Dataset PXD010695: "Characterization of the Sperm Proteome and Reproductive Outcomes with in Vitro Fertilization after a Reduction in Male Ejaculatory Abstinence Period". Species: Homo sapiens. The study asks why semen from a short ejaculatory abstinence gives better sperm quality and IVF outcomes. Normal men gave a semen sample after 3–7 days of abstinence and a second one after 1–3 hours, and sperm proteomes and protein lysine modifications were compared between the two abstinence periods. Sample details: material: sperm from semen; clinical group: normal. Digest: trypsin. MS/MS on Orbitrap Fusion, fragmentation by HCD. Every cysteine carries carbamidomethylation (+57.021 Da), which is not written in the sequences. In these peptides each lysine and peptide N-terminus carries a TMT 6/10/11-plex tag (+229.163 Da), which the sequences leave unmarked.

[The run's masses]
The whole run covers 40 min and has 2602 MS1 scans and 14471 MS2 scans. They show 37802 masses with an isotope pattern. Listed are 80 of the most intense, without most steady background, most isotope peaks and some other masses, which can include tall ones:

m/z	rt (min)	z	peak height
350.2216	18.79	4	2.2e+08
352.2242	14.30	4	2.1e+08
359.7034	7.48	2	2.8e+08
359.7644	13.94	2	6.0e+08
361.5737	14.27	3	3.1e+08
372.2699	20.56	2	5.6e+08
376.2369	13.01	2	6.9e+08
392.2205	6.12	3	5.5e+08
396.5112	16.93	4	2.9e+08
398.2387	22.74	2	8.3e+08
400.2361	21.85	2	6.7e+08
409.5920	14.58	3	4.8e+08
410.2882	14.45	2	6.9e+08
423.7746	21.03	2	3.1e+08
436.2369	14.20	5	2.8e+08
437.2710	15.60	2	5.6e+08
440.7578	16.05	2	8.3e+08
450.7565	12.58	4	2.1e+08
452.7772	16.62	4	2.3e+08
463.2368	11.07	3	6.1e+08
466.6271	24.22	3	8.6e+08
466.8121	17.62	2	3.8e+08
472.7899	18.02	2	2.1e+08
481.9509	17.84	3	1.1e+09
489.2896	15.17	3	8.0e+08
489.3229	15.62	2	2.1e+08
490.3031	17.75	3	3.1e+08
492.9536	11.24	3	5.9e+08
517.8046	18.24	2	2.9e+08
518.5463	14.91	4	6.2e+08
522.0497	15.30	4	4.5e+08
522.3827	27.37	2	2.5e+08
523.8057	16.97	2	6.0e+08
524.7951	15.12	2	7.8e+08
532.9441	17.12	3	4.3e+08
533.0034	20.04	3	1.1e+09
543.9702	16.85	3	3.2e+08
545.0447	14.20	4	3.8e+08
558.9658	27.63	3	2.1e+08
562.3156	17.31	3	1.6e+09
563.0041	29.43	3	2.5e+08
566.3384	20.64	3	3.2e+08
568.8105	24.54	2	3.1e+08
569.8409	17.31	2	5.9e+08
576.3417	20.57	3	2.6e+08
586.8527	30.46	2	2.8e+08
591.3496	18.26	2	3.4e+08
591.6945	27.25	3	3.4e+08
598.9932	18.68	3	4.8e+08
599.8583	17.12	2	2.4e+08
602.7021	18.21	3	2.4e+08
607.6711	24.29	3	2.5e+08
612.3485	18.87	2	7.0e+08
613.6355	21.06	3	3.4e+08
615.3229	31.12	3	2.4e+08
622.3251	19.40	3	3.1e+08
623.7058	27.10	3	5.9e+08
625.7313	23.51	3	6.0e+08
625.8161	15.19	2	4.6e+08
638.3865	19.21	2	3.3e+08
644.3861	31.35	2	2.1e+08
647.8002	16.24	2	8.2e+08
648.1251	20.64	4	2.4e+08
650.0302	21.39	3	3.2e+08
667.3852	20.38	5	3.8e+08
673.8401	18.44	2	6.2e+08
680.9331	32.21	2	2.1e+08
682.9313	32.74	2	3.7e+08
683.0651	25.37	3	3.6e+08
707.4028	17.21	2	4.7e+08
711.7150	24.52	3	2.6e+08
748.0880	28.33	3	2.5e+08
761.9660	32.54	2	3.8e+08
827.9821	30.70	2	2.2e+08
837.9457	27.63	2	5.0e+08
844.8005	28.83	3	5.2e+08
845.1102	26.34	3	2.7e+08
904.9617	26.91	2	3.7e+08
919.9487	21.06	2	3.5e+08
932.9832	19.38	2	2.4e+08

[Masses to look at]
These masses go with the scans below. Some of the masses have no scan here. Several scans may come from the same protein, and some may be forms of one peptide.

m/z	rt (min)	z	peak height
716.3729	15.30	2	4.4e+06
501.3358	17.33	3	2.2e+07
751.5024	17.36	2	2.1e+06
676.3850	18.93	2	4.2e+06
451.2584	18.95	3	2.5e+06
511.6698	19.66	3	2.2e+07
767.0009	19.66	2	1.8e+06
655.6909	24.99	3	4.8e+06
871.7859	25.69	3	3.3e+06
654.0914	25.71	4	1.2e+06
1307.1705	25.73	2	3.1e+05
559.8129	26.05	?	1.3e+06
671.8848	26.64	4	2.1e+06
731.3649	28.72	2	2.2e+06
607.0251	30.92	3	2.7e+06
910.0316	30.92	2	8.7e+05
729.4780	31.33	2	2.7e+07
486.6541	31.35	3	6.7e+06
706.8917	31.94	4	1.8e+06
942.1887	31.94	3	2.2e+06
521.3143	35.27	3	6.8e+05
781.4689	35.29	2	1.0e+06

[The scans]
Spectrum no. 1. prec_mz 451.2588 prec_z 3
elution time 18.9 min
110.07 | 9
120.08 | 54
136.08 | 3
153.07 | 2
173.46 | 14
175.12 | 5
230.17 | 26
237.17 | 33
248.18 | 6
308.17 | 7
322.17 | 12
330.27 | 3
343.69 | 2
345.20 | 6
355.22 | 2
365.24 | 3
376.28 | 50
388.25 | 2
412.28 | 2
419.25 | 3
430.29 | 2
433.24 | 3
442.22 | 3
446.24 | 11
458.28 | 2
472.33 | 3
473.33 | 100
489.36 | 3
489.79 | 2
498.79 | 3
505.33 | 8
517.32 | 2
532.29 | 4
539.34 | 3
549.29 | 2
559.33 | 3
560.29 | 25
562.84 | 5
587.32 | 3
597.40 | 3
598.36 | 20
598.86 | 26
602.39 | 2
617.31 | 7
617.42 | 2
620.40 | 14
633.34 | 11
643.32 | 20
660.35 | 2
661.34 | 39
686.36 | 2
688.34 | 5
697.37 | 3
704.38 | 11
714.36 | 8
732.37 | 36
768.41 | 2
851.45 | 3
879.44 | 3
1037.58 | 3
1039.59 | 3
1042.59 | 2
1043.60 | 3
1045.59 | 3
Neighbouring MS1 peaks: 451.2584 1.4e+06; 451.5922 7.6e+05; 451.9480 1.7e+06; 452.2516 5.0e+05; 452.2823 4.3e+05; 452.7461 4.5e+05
Peptide call: DTNTAFPK
Probability: 99%
Other possibilities: none
Marked peaks:
120.08 → imm. F
230.17 → whole tag
237.17 → y2++
345.20 → b1
376.28 → y1
446.24 → b2
473.33 → y2
532.29 → a3
560.29 → b3
602.39 → y3-H2O
620.40 → y3
633.34 → a4
643.32 → b4-H2O
661.34 → b4
704.38 → a5
714.36 → b5-H2O
732.37 → b5
851.45 → a6
879.44 → b6

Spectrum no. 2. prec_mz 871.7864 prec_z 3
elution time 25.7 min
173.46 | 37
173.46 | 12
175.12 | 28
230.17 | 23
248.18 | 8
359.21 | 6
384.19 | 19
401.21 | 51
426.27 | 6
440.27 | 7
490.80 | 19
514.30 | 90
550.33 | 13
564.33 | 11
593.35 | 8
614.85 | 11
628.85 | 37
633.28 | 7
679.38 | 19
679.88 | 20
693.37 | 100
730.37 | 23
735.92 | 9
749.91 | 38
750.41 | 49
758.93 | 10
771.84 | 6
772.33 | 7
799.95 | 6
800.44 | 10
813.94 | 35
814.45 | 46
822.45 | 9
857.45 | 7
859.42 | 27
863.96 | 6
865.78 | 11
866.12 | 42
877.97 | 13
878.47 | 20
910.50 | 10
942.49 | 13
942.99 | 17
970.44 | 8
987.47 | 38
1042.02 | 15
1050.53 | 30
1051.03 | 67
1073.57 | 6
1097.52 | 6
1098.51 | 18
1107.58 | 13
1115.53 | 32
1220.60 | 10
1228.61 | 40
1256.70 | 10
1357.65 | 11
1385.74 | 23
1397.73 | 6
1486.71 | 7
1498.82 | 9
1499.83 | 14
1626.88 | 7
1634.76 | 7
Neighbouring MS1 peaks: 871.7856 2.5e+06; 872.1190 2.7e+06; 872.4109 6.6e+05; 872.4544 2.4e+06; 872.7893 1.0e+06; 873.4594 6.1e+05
Peptide call: EKYTFEEIQQETDIPER
Probability: 99%
Other possibilities: none
Marked peaks:
175.12 → y1
230.17 → whole tag
359.21 → b1
384.19 → y3-NH3
401.21 → y3
440.27 → b3++
490.80 → b4++
514.30 → y4
564.33 → b5++
628.85 → b6++
693.37 → b7++
730.37 → y6
749.91 → b8++
750.41 → b8++ isotope
813.94 → b9++
814.45 → b9++ isotope
859.42 → y7
865.78 → precursor-H2O+++
866.12 → precursor-NH3+++
877.97 → b10++
878.47 → b10++ isotope
942.49 → b11++
942.99 → b11++ isotope
970.44 → y8-NH3
987.47 → y8
1042.02 → b13-NH3++
1050.53 → b13++
1051.03 → b13++ isotope
1097.52 → y9-H2O
1098.51 → y9-NH3
1115.53 → y9
1228.61 → y10
1256.70 → b6
1357.65 → y11
1385.74 → b7
1486.71 → y12
1498.82 → b8
1499.83 → b8 isotope
1626.88 → b9

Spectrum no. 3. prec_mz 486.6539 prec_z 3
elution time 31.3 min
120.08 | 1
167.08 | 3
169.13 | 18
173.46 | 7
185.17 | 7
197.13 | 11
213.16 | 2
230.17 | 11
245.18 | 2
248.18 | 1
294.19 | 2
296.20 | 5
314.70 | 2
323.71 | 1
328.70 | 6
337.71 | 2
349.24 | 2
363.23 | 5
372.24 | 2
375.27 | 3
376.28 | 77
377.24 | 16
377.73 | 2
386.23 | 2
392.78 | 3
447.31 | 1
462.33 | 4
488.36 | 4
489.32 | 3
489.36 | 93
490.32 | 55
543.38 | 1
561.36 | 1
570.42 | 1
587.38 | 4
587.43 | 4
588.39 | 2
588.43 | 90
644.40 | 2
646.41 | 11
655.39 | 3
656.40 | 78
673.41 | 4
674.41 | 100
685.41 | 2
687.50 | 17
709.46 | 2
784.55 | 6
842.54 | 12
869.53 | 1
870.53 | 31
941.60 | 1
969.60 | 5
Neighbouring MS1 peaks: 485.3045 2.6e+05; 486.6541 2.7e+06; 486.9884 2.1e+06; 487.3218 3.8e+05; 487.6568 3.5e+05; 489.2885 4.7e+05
Peptide call: FLPSPVVIK
Probability: 99%
Other possibilities: none
Marked peaks:
120.08 → imm. F
169.13 → int(PV-CO)
185.17 → int(VI-CO)
197.13 → int(PV)
213.16 → int(VI)
230.17 → whole tag
245.18 → y2++
296.20 → int(PVV)
349.24 → a1
376.28 → y1
377.24 → b1
392.78 → y5++
462.33 → a2
489.36 → y2
490.32 → b2
570.42 → y3-H2O
587.38 → b3
588.43 → y3
646.41 → a4
656.40 → b4-H2O
674.41 → b4
687.50 → y4
784.55 → y5
842.54 → a6
870.53 → b6
941.60 → a7
969.60 → b7

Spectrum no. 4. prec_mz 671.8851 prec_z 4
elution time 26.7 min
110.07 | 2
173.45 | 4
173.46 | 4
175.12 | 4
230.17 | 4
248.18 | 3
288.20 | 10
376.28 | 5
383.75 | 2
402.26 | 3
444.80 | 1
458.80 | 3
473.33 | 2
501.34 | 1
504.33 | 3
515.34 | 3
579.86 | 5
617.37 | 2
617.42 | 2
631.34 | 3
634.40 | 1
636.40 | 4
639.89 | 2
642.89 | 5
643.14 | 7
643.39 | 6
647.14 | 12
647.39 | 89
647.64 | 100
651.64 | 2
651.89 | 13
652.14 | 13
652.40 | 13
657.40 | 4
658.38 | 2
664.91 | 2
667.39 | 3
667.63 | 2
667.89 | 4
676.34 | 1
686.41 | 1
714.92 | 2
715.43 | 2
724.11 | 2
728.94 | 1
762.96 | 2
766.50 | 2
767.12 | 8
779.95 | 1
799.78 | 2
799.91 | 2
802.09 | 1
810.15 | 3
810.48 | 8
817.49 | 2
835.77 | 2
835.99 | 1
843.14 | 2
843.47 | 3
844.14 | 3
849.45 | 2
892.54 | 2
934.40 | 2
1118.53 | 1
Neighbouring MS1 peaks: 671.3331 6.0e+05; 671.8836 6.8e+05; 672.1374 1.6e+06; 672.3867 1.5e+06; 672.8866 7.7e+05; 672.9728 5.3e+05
Peptide call: KSELIELGQSKS(ph)SLELR
Probability: 50%
Other possibilities: KSELIELGQS(ph)KSSLELR 30%; KSELIELGQSKSS(ph)LELR 15%
Marked peaks under the best match:
175.12 → y1
230.17 → whole tag
288.20 → y2
402.26 → b3++
458.80 → b4++
515.34 → b5++
579.86 → b6++
634.40 → b11+++
636.40 → b7++
647.39 → precursor-H3PO4++++
647.64 → precursor-H3PO4++++ isotope
658.38 → y10-H3PO4++
664.91 → b8++
667.39 → precursor-H2O++++
667.63 → precursor-NH3++++
667.89 → precursor-NH3++++ isotope
714.92 → y11-H3PO4++
728.94 → b9++
799.78 → b15+++
835.99 → y13-H3PO4++

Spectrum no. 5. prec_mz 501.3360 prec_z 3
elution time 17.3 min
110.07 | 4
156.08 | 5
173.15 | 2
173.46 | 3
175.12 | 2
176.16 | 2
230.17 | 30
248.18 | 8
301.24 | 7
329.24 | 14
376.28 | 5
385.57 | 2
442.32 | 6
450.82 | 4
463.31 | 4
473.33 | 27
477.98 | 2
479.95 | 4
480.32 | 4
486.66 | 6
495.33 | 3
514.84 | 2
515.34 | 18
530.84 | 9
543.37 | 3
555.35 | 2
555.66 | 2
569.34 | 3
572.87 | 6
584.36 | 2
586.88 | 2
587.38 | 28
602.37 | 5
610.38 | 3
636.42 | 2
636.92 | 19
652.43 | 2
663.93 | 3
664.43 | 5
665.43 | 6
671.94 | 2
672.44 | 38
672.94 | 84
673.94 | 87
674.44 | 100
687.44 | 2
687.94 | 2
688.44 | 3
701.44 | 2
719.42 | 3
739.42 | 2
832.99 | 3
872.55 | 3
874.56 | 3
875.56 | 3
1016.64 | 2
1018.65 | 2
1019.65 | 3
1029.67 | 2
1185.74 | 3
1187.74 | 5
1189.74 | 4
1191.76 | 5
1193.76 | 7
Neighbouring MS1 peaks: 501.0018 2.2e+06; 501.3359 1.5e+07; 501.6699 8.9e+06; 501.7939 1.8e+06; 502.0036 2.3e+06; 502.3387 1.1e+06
Peptide call: VLTKEPK
Probability: 99%
Other possibilities: none
Marked peaks:
230.17 → whole tag
301.24 → a1
329.24 → b1
376.28 → y1
442.32 → b2
450.82 → b4++
473.33 → y2
480.32 → y4++
495.33 → precursor-H2O+++
515.34 → b5++
530.84 → y5++
543.37 → b3
555.35 → b6-NH3++
584.36 → y3-H2O
587.38 → y6++
602.37 → y3
701.44 → int(LTKE)
1029.67 → b5

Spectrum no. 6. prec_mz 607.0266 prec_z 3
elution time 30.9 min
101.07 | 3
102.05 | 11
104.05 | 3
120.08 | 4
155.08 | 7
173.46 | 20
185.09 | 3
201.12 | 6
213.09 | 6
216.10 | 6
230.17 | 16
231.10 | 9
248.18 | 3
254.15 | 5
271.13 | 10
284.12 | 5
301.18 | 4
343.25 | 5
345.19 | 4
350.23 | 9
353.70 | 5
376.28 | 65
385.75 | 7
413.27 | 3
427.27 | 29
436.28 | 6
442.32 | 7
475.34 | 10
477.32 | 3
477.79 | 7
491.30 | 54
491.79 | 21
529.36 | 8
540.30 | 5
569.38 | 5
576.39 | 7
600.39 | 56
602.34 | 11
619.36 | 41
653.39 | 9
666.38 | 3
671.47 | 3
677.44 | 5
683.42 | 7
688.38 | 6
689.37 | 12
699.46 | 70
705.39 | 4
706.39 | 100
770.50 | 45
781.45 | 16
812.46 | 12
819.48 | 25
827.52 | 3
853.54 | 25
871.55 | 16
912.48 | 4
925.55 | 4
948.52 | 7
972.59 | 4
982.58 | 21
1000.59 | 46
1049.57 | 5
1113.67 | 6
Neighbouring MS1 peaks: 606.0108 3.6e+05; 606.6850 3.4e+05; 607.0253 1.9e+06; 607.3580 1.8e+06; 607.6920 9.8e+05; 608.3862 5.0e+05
Peptide call: LVSAVATEISQDK
Probability: 99%
Other possibilities: none
Marked peaks:
101.07 → imm. Q
102.05 → imm. E
201.12 → int(IS)
213.09 → int(TE-H2O)
216.10 → int(SQ)
230.17 → whole tag
231.10 → int(TE)
301.18 → y3-H2O++
343.25 → b1
345.19 → y4-NH3++
353.70 → y4++
376.28 → y1
442.32 → b2
491.30 → y2
529.36 → b3
600.39 → b4
602.34 → y3-NH3
619.36 → y3
671.47 → a5
688.38 → y4-H2O
689.37 → y11++
699.46 → b5
706.39 → y4
770.50 → b6
819.48 → y5
853.54 → b7-H2O
871.55 → b7
948.52 → y6
972.59 → a8
982.58 → b8-H2O
1000.59 → b8
1049.57 → y7
1113.67 → b9

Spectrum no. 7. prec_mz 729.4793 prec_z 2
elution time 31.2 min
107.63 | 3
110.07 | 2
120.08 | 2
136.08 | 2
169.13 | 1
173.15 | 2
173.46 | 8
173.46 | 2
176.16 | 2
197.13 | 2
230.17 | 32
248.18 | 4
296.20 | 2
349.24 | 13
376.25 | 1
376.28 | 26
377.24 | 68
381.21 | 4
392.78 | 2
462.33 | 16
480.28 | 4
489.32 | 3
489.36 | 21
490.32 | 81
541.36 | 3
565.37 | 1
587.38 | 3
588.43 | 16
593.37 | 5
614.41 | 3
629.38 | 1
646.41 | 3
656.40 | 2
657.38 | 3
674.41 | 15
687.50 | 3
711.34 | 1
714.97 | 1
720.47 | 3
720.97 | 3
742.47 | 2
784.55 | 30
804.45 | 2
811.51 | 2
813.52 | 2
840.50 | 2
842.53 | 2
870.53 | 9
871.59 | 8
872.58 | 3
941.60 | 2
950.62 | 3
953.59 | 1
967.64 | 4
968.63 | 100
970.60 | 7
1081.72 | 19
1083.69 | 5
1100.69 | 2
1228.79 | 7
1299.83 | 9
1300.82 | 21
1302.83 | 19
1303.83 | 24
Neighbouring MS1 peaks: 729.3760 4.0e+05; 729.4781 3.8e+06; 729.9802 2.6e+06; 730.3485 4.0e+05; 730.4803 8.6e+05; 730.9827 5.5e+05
Same neutral mass as scan 3, in a different charge state and at about the same time. The peaks in common include scan 3's b4, b6, y1, y2, y3, y4, y5 and y5++.
Peptide call: FLPSPVVIK
Probability: 99%
Other possibilities: none
Marked peaks:
120.08 → imm. F
169.13 → int(PV-CO)
197.13 → int(PV)
230.17 → whole tag
296.20 → int(PVV)
349.24 → a1
376.28 → y1
377.24 → b1
381.21 → int(PSPV)
392.78 → y5++
462.33 → a2
480.28 → int(PSPVV)
489.36 → y2
490.32 → b2
541.36 → y8++
587.38 → b3
588.43 → y3
593.37 → int(PSPVVI)
646.41 → a4
674.41 → b4
687.50 → y4
720.47 → precursor-H2O++
720.97 → precursor-NH3++
784.55 → y5
842.53 → a6
870.53 → b6
950.62 → y7-H2O
968.63 → y7
1081.72 → y8

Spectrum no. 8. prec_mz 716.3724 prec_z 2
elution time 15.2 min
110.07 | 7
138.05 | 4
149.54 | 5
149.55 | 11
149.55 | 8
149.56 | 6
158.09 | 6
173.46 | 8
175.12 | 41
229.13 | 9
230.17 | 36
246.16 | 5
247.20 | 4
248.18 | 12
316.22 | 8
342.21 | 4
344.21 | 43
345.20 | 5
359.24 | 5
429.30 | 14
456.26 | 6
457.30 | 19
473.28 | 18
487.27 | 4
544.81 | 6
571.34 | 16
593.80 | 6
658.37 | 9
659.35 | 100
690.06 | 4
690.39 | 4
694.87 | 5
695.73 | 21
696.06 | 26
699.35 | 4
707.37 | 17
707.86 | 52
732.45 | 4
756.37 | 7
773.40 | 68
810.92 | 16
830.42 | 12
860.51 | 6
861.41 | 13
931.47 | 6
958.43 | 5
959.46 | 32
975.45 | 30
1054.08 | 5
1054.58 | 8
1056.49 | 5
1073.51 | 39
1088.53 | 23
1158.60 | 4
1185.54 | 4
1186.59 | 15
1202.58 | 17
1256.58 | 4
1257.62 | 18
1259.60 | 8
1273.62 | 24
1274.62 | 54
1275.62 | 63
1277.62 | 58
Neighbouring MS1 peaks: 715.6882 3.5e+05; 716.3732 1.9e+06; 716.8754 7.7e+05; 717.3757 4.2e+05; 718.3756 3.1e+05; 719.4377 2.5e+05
Peptide call: NINSN(deam)GENLAR
Probability: 99%
Other possibilities: none
Marked peaks:
158.09 → y1-NH3
175.12 → y1
229.13 → y2-NH3
230.17 → whole tag
246.16 → y2
316.22 → a1
342.21 → y3-NH3
344.21 → b1
359.24 → y3
429.30 → a2
456.26 → y4-NH3
457.30 → b2
473.28 → y4
571.34 → b3
658.37 → b4
659.35 → y6
707.37 → precursor-H2O++
707.86 → precursor-NH3++
756.37 → b5-NH3
773.40 → b5
830.42 → b6
861.41 → y8
931.47 → a7
958.43 → y9-NH3
959.46 → b7
975.45 → y9
1056.49 → b8-NH3
1073.51 → b8
1088.53 → y10
1158.60 → a9
1186.59 → b9
1257.62 → b10

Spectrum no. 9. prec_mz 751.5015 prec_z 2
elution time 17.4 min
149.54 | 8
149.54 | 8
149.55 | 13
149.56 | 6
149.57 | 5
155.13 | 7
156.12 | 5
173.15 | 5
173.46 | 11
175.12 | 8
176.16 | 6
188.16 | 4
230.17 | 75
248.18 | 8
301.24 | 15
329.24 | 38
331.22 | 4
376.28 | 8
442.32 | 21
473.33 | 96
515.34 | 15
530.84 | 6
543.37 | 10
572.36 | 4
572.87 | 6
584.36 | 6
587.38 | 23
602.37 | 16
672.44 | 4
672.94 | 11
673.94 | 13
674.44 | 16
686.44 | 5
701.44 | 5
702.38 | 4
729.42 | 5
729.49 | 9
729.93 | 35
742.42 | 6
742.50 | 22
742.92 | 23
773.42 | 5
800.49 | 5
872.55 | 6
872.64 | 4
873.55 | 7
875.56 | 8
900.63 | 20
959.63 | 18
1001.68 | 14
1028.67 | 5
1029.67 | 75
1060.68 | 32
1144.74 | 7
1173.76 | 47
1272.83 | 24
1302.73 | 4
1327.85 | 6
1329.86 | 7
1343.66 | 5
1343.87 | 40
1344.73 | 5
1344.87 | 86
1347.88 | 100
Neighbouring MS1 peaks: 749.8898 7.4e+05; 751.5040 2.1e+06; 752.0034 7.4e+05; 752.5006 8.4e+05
The same neutral mass as scan 5, at another charge and at about the same time. The peaks in common include scan 5's b3, b5, b5++, y1, y2, y3, y5++ and y6++.
Peptide call: VLTKEPK
Probability: 99%
Other possibilities: none
Marked peaks:
230.17 → whole tag
301.24 → a1
329.24 → b1
376.28 → y1
442.32 → b2
473.33 → y2
515.34 → b5++
530.84 → y5++
543.37 → b3
584.36 → y3-H2O
587.38 → y6++
602.37 → y3
701.44 → int(LTKE)
742.50 → precursor-H2O++
872.64 → a4
900.63 → b4
959.63 → y4
1001.68 → a5
1029.67 → b5
1060.68 → y5
1173.76 → y6

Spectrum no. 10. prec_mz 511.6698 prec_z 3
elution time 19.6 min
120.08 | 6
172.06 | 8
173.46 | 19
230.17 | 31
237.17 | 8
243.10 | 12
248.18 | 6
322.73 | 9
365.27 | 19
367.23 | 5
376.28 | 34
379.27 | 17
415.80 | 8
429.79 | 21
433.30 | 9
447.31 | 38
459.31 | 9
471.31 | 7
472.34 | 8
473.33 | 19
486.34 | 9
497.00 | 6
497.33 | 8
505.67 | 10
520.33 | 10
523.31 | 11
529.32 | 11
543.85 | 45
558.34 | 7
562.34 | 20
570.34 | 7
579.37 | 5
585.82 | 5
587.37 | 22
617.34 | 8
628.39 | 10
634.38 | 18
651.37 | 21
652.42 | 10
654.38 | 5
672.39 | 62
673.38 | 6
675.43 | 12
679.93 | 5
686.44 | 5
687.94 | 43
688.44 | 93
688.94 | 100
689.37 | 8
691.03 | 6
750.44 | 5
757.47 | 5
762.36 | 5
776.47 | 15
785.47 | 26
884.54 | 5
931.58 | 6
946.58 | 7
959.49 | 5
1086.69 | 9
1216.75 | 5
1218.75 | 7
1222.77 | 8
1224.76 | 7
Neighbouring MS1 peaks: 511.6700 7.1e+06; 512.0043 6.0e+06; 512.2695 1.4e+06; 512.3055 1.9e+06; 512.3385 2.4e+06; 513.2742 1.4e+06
Peptide call: KGLTLDAK
Probability: 99%
Other possibilities: none
Marked peaks:
230.17 → whole tag
322.73 → b2++
376.28 → y1
379.27 → b3++
429.79 → b4++
447.31 → y2
486.34 → b5++
505.67 → precursor-H2O+++
543.85 → b6++
562.34 → y3
579.37 → b7++
675.43 → y4
776.47 → y5
946.58 → y7
1086.69 → b6

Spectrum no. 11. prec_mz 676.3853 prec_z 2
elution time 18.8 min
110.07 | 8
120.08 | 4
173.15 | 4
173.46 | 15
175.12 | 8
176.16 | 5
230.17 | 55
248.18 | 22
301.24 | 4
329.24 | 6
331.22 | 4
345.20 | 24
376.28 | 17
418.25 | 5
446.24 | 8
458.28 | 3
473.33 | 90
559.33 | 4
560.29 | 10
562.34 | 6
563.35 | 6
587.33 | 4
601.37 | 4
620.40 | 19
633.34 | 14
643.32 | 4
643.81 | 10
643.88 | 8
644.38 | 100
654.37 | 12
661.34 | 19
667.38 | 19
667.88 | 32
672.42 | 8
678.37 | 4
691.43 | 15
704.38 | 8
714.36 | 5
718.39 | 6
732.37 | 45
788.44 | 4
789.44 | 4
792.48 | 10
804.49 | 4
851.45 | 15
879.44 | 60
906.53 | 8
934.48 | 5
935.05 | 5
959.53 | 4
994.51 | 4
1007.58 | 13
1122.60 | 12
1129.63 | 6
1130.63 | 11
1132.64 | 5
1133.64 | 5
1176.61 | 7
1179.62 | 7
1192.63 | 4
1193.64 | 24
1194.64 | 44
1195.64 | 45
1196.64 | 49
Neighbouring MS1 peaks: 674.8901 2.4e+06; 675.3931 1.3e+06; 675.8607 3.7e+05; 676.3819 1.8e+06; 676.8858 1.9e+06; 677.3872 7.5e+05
Same neutral mass as scan 1, in a different charge state and at about the same time. The peaks in common include scan 1's b2, b3, b4, b5, b6, y1, y2 and y3.
Peptide call: DTNTAFPK
Probability: 99%
Other possibilities: none
Marked peaks:
120.08 → imm. F
230.17 → whole tag
345.20 → b1
376.28 → y1
418.25 → a2
446.24 → b2
473.33 → y2
560.29 → b3
620.40 → y3
633.34 → a4
661.34 → b4
667.38 → precursor-H2O++
667.88 → precursor-NH3++
691.43 → y4
704.38 → a5
714.36 → b5-H2O
732.37 → b5
792.48 → y5
851.45 → a6
879.44 → b6
906.53 → y6
1007.58 → y7

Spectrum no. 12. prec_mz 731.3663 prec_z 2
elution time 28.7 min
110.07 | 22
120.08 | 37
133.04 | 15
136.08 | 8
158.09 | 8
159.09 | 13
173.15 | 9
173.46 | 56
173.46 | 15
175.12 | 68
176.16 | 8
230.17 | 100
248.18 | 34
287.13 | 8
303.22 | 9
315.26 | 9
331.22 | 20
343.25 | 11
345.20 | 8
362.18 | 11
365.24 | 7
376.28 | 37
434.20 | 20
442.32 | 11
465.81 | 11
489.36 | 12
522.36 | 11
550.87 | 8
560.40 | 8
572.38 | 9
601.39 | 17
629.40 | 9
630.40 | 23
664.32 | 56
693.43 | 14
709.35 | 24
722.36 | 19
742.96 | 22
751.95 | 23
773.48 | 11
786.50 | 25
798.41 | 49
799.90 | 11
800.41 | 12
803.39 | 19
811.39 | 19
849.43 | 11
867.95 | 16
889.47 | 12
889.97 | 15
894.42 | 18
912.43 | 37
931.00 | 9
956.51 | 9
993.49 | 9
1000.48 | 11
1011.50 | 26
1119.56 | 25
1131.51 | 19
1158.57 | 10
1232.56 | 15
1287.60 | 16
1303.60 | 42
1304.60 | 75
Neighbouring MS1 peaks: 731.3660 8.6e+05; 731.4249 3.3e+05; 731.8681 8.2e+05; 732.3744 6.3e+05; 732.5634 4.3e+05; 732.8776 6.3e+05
Peptide call: TMSDFTVFER
Probability: 99%
Other possibilities: none
Marked peaks:
120.08 → imm. F
158.09 → y1-NH3
175.12 → y1
230.17 → whole tag
287.13 → y2-NH3
303.22 → a1
331.22 → b1
434.20 → y3-NH3
664.32 → b4
722.36 → precursor-H2O++
798.41 → y6
811.39 → b5
894.42 → b6-H2O
912.43 → b6
993.49 → b7-H2O
1000.48 → y8
1011.50 → b7
1131.51 → y9
1158.57 → b8

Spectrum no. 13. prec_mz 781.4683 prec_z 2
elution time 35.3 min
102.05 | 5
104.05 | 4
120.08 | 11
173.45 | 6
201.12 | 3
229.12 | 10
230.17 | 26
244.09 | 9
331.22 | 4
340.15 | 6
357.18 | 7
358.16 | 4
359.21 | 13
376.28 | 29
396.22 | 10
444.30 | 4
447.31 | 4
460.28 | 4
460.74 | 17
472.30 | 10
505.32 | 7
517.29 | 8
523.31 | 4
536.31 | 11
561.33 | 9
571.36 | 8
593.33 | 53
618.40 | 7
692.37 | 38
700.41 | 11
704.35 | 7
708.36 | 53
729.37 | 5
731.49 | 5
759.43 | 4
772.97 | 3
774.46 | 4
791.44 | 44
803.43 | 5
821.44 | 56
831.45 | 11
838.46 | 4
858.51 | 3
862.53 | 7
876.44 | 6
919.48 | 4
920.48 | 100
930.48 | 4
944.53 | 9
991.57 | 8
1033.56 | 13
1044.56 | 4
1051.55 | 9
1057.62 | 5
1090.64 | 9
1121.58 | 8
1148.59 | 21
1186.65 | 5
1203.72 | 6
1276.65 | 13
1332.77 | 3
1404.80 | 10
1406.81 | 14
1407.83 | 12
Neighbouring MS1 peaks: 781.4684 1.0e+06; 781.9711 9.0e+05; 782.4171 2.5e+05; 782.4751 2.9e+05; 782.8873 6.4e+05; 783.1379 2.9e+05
Peptide call: EIVEMLLEK
Probability: 99%
Other possibilities: none
Marked peaks:
102.05 → imm. E
104.05 → imm. M
230.17 → whole tag
331.22 → a1
359.21 → b1
376.28 → y1
444.30 → a2
472.30 → b2
505.32 → y2
571.36 → b3
618.40 → y3
700.41 → b4
731.49 → y4
831.45 → b5
862.53 → y5
944.53 → b6
991.57 → y6
1057.62 → b7
1090.64 → y7
1186.65 → b8
1203.72 → y8

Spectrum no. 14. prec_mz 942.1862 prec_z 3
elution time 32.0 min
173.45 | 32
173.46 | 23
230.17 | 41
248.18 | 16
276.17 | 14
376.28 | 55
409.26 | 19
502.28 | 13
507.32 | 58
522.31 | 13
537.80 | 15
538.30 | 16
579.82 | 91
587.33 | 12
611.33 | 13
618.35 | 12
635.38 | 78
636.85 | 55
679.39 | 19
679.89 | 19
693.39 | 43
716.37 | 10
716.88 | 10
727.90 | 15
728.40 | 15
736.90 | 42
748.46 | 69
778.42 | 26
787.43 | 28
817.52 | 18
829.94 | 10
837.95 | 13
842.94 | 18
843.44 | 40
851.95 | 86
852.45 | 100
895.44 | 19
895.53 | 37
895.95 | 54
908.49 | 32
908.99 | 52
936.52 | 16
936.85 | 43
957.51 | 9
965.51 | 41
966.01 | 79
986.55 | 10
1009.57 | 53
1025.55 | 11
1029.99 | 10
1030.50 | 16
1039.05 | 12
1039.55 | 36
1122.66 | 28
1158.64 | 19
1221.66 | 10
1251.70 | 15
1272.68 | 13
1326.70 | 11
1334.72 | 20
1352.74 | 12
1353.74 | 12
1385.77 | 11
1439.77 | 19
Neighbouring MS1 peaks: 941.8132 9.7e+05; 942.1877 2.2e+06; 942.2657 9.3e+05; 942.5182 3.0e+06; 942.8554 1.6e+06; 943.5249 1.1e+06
Peptide call: TKEPEDNLSTELNFLQMK
Probability: 99%
Other possibilities: none
Marked peaks:
230.17 → whole tag
376.28 → y1
409.26 → b3++
507.32 → y2
522.31 → b5++
579.82 → b6++
618.35 → y3-NH3
635.38 → y3
636.85 → b7++
693.39 → b8++
727.90 → b9-H2O++
728.40 → b9-H2O++ isotope
736.90 → b9++
748.46 → y4
778.42 → b10-H2O++
787.43 → b10++
817.52 → b3
842.94 → b11-H2O++
843.44 → b11-NH3++
851.95 → b11++
852.45 → b11++ isotope
895.53 → y5
908.49 → b12++
908.99 → b12++ isotope
936.52 → precursor-NH3+++
936.85 → precursor-NH3+++ isotope
965.51 → b13++
966.01 → b13++ isotope
1009.57 → y6
1039.05 → b14++
1122.66 → y7
1158.64 → b6
1251.70 → y8
1272.68 → b7
1352.74 → y9
1353.74 → y9 isotope
1385.77 → b8
1439.77 → y10

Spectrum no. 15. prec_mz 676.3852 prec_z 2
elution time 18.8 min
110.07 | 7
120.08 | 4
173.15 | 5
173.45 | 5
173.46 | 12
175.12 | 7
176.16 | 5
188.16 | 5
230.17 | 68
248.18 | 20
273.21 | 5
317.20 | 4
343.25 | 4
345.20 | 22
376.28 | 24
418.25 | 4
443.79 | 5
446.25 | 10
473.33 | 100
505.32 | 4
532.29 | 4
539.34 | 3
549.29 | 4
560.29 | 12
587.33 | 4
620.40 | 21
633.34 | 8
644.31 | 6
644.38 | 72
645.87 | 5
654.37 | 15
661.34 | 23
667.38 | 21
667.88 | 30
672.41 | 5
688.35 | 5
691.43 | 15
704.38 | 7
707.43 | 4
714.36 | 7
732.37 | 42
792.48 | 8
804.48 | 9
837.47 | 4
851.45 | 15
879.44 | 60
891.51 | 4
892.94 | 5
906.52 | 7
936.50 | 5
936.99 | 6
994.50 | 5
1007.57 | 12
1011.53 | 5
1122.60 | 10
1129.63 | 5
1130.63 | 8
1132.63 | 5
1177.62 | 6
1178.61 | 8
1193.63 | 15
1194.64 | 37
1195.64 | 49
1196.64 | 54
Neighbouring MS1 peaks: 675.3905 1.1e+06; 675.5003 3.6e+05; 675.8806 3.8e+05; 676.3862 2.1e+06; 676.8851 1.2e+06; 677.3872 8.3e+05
Same precursor as scan 11 and at about the same time. Recurring here: that scan's b6, y1, y2, y3, y4, y5, y6 and y7.
Peptide call: DTNTAFPK
Probability: 99%
Other possibilities: none
Marked peaks:
120.08 → imm. F
230.17 → whole tag
317.20 → a1
345.20 → b1
376.28 → y1
418.25 → a2
446.25 → b2
473.33 → y2
532.29 → a3
560.29 → b3
620.40 → y3
633.34 → a4
644.31 → b4-NH3
661.34 → b4
667.38 → precursor-H2O++
667.88 → precursor-NH3++
691.43 → y4
704.38 → a5
714.36 → b5-H2O
732.37 → b5
792.48 → y5
851.45 → a6
879.44 → b6
906.52 → y6
1007.57 → y7

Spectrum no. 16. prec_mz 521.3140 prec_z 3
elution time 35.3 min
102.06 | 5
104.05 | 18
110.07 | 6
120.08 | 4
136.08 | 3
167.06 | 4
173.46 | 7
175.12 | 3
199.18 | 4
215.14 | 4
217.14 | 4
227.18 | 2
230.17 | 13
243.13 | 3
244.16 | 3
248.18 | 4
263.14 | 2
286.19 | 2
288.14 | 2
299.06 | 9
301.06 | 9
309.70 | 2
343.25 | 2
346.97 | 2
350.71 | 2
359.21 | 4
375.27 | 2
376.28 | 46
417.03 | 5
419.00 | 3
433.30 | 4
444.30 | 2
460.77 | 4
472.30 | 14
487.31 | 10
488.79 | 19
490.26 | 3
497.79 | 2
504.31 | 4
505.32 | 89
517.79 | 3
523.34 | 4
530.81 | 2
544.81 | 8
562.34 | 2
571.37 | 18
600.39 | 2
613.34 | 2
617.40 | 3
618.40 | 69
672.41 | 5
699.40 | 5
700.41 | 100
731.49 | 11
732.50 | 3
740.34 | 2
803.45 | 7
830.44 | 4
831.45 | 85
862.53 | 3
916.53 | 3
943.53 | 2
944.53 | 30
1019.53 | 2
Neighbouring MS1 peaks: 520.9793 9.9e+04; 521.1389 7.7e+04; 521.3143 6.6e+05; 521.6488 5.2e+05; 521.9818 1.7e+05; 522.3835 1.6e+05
Same neutral mass as scan 13, at another charge and at about the same time. The peaks in common include scan 13's b4, b5, b6, y1, y2, y3, y4 and y5.
Peptide call: EIVEMLLEK
Probability: 99%
Other possibilities: none
Marked peaks:
102.06 → imm. E
104.05 → imm. M
199.18 → int(LL-CO)
215.14 → int(LE-CO)
227.18 → int(LL)
230.17 → whole tag
243.13 → int(LE)
244.16 → y2-H2O++
309.70 → y3++
359.21 → b1
376.28 → y1
444.30 → a2
472.30 → b2
487.31 → y2-H2O
505.32 → y2
571.37 → b3
600.39 → y3-H2O
618.40 → y3
672.41 → a4
700.41 → b4
731.49 → y4
803.45 → a5
831.45 → b5
862.53 → y5
916.53 → a6
944.53 → b6

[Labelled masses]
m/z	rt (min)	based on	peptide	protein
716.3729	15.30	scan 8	NINSN(deam)GENLAR	FSIP2
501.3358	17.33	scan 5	VLTKEPK	CUL3
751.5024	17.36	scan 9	VLTKEPK	CUL3
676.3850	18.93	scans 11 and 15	DTNTAFPK	FSIP2
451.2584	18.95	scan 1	DTNTAFPK	FSIP2
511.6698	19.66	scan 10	KGLTLDAK	FSIP2
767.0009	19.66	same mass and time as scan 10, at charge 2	KGLTLDAK	FSIP2
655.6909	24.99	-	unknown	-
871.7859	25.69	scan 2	EKYTFEEIQQETDIPER	CUL3
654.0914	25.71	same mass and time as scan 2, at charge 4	EKYTFEEIQQETDIPER	CUL3
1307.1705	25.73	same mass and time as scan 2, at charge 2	EKYTFEEIQQETDIPER	CUL3
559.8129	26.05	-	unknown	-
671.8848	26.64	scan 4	KSELIELGQSKS(ph)SLELR (site uncertain)	FSIP2
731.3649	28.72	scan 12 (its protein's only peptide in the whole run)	TMSDFTVFER	MIOS (rests on one peptide)
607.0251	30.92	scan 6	LVSAVATEISQDK	FSIP2
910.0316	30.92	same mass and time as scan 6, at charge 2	LVSAVATEISQDK	FSIP2
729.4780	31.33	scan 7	FLPSPVVIK	CUL3
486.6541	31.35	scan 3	FLPSPVVIK	CUL3
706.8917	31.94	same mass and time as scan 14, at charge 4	TKEPEDNLSTELNFLQMK	FSIP2
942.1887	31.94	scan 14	TKEPEDNLSTELNFLQMK	FSIP2
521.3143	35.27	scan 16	EIVEMLLEK	FSIP2
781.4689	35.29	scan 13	EIVEMLLEK	FSIP2

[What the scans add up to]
- Scans 1, 4, 6, 8, 10, 11, 13, 14, 15 and 16: 7 peptides of Fibrous sheath-interacting protein 2 (FSIP2, Q5CZC0). These scans cover residues 2919-2927, 3889-3905, 5937-5947, 6033-6063, 6339-6346 and 6445-6452 of its 6907 residues.
- Scans 2, 3, 5, 7 and 9: 3 peptides of Cullin-3 (CUL3, Q13618). These scans cover residues 609-625, 643-649 and 734-742 of its 768 residues.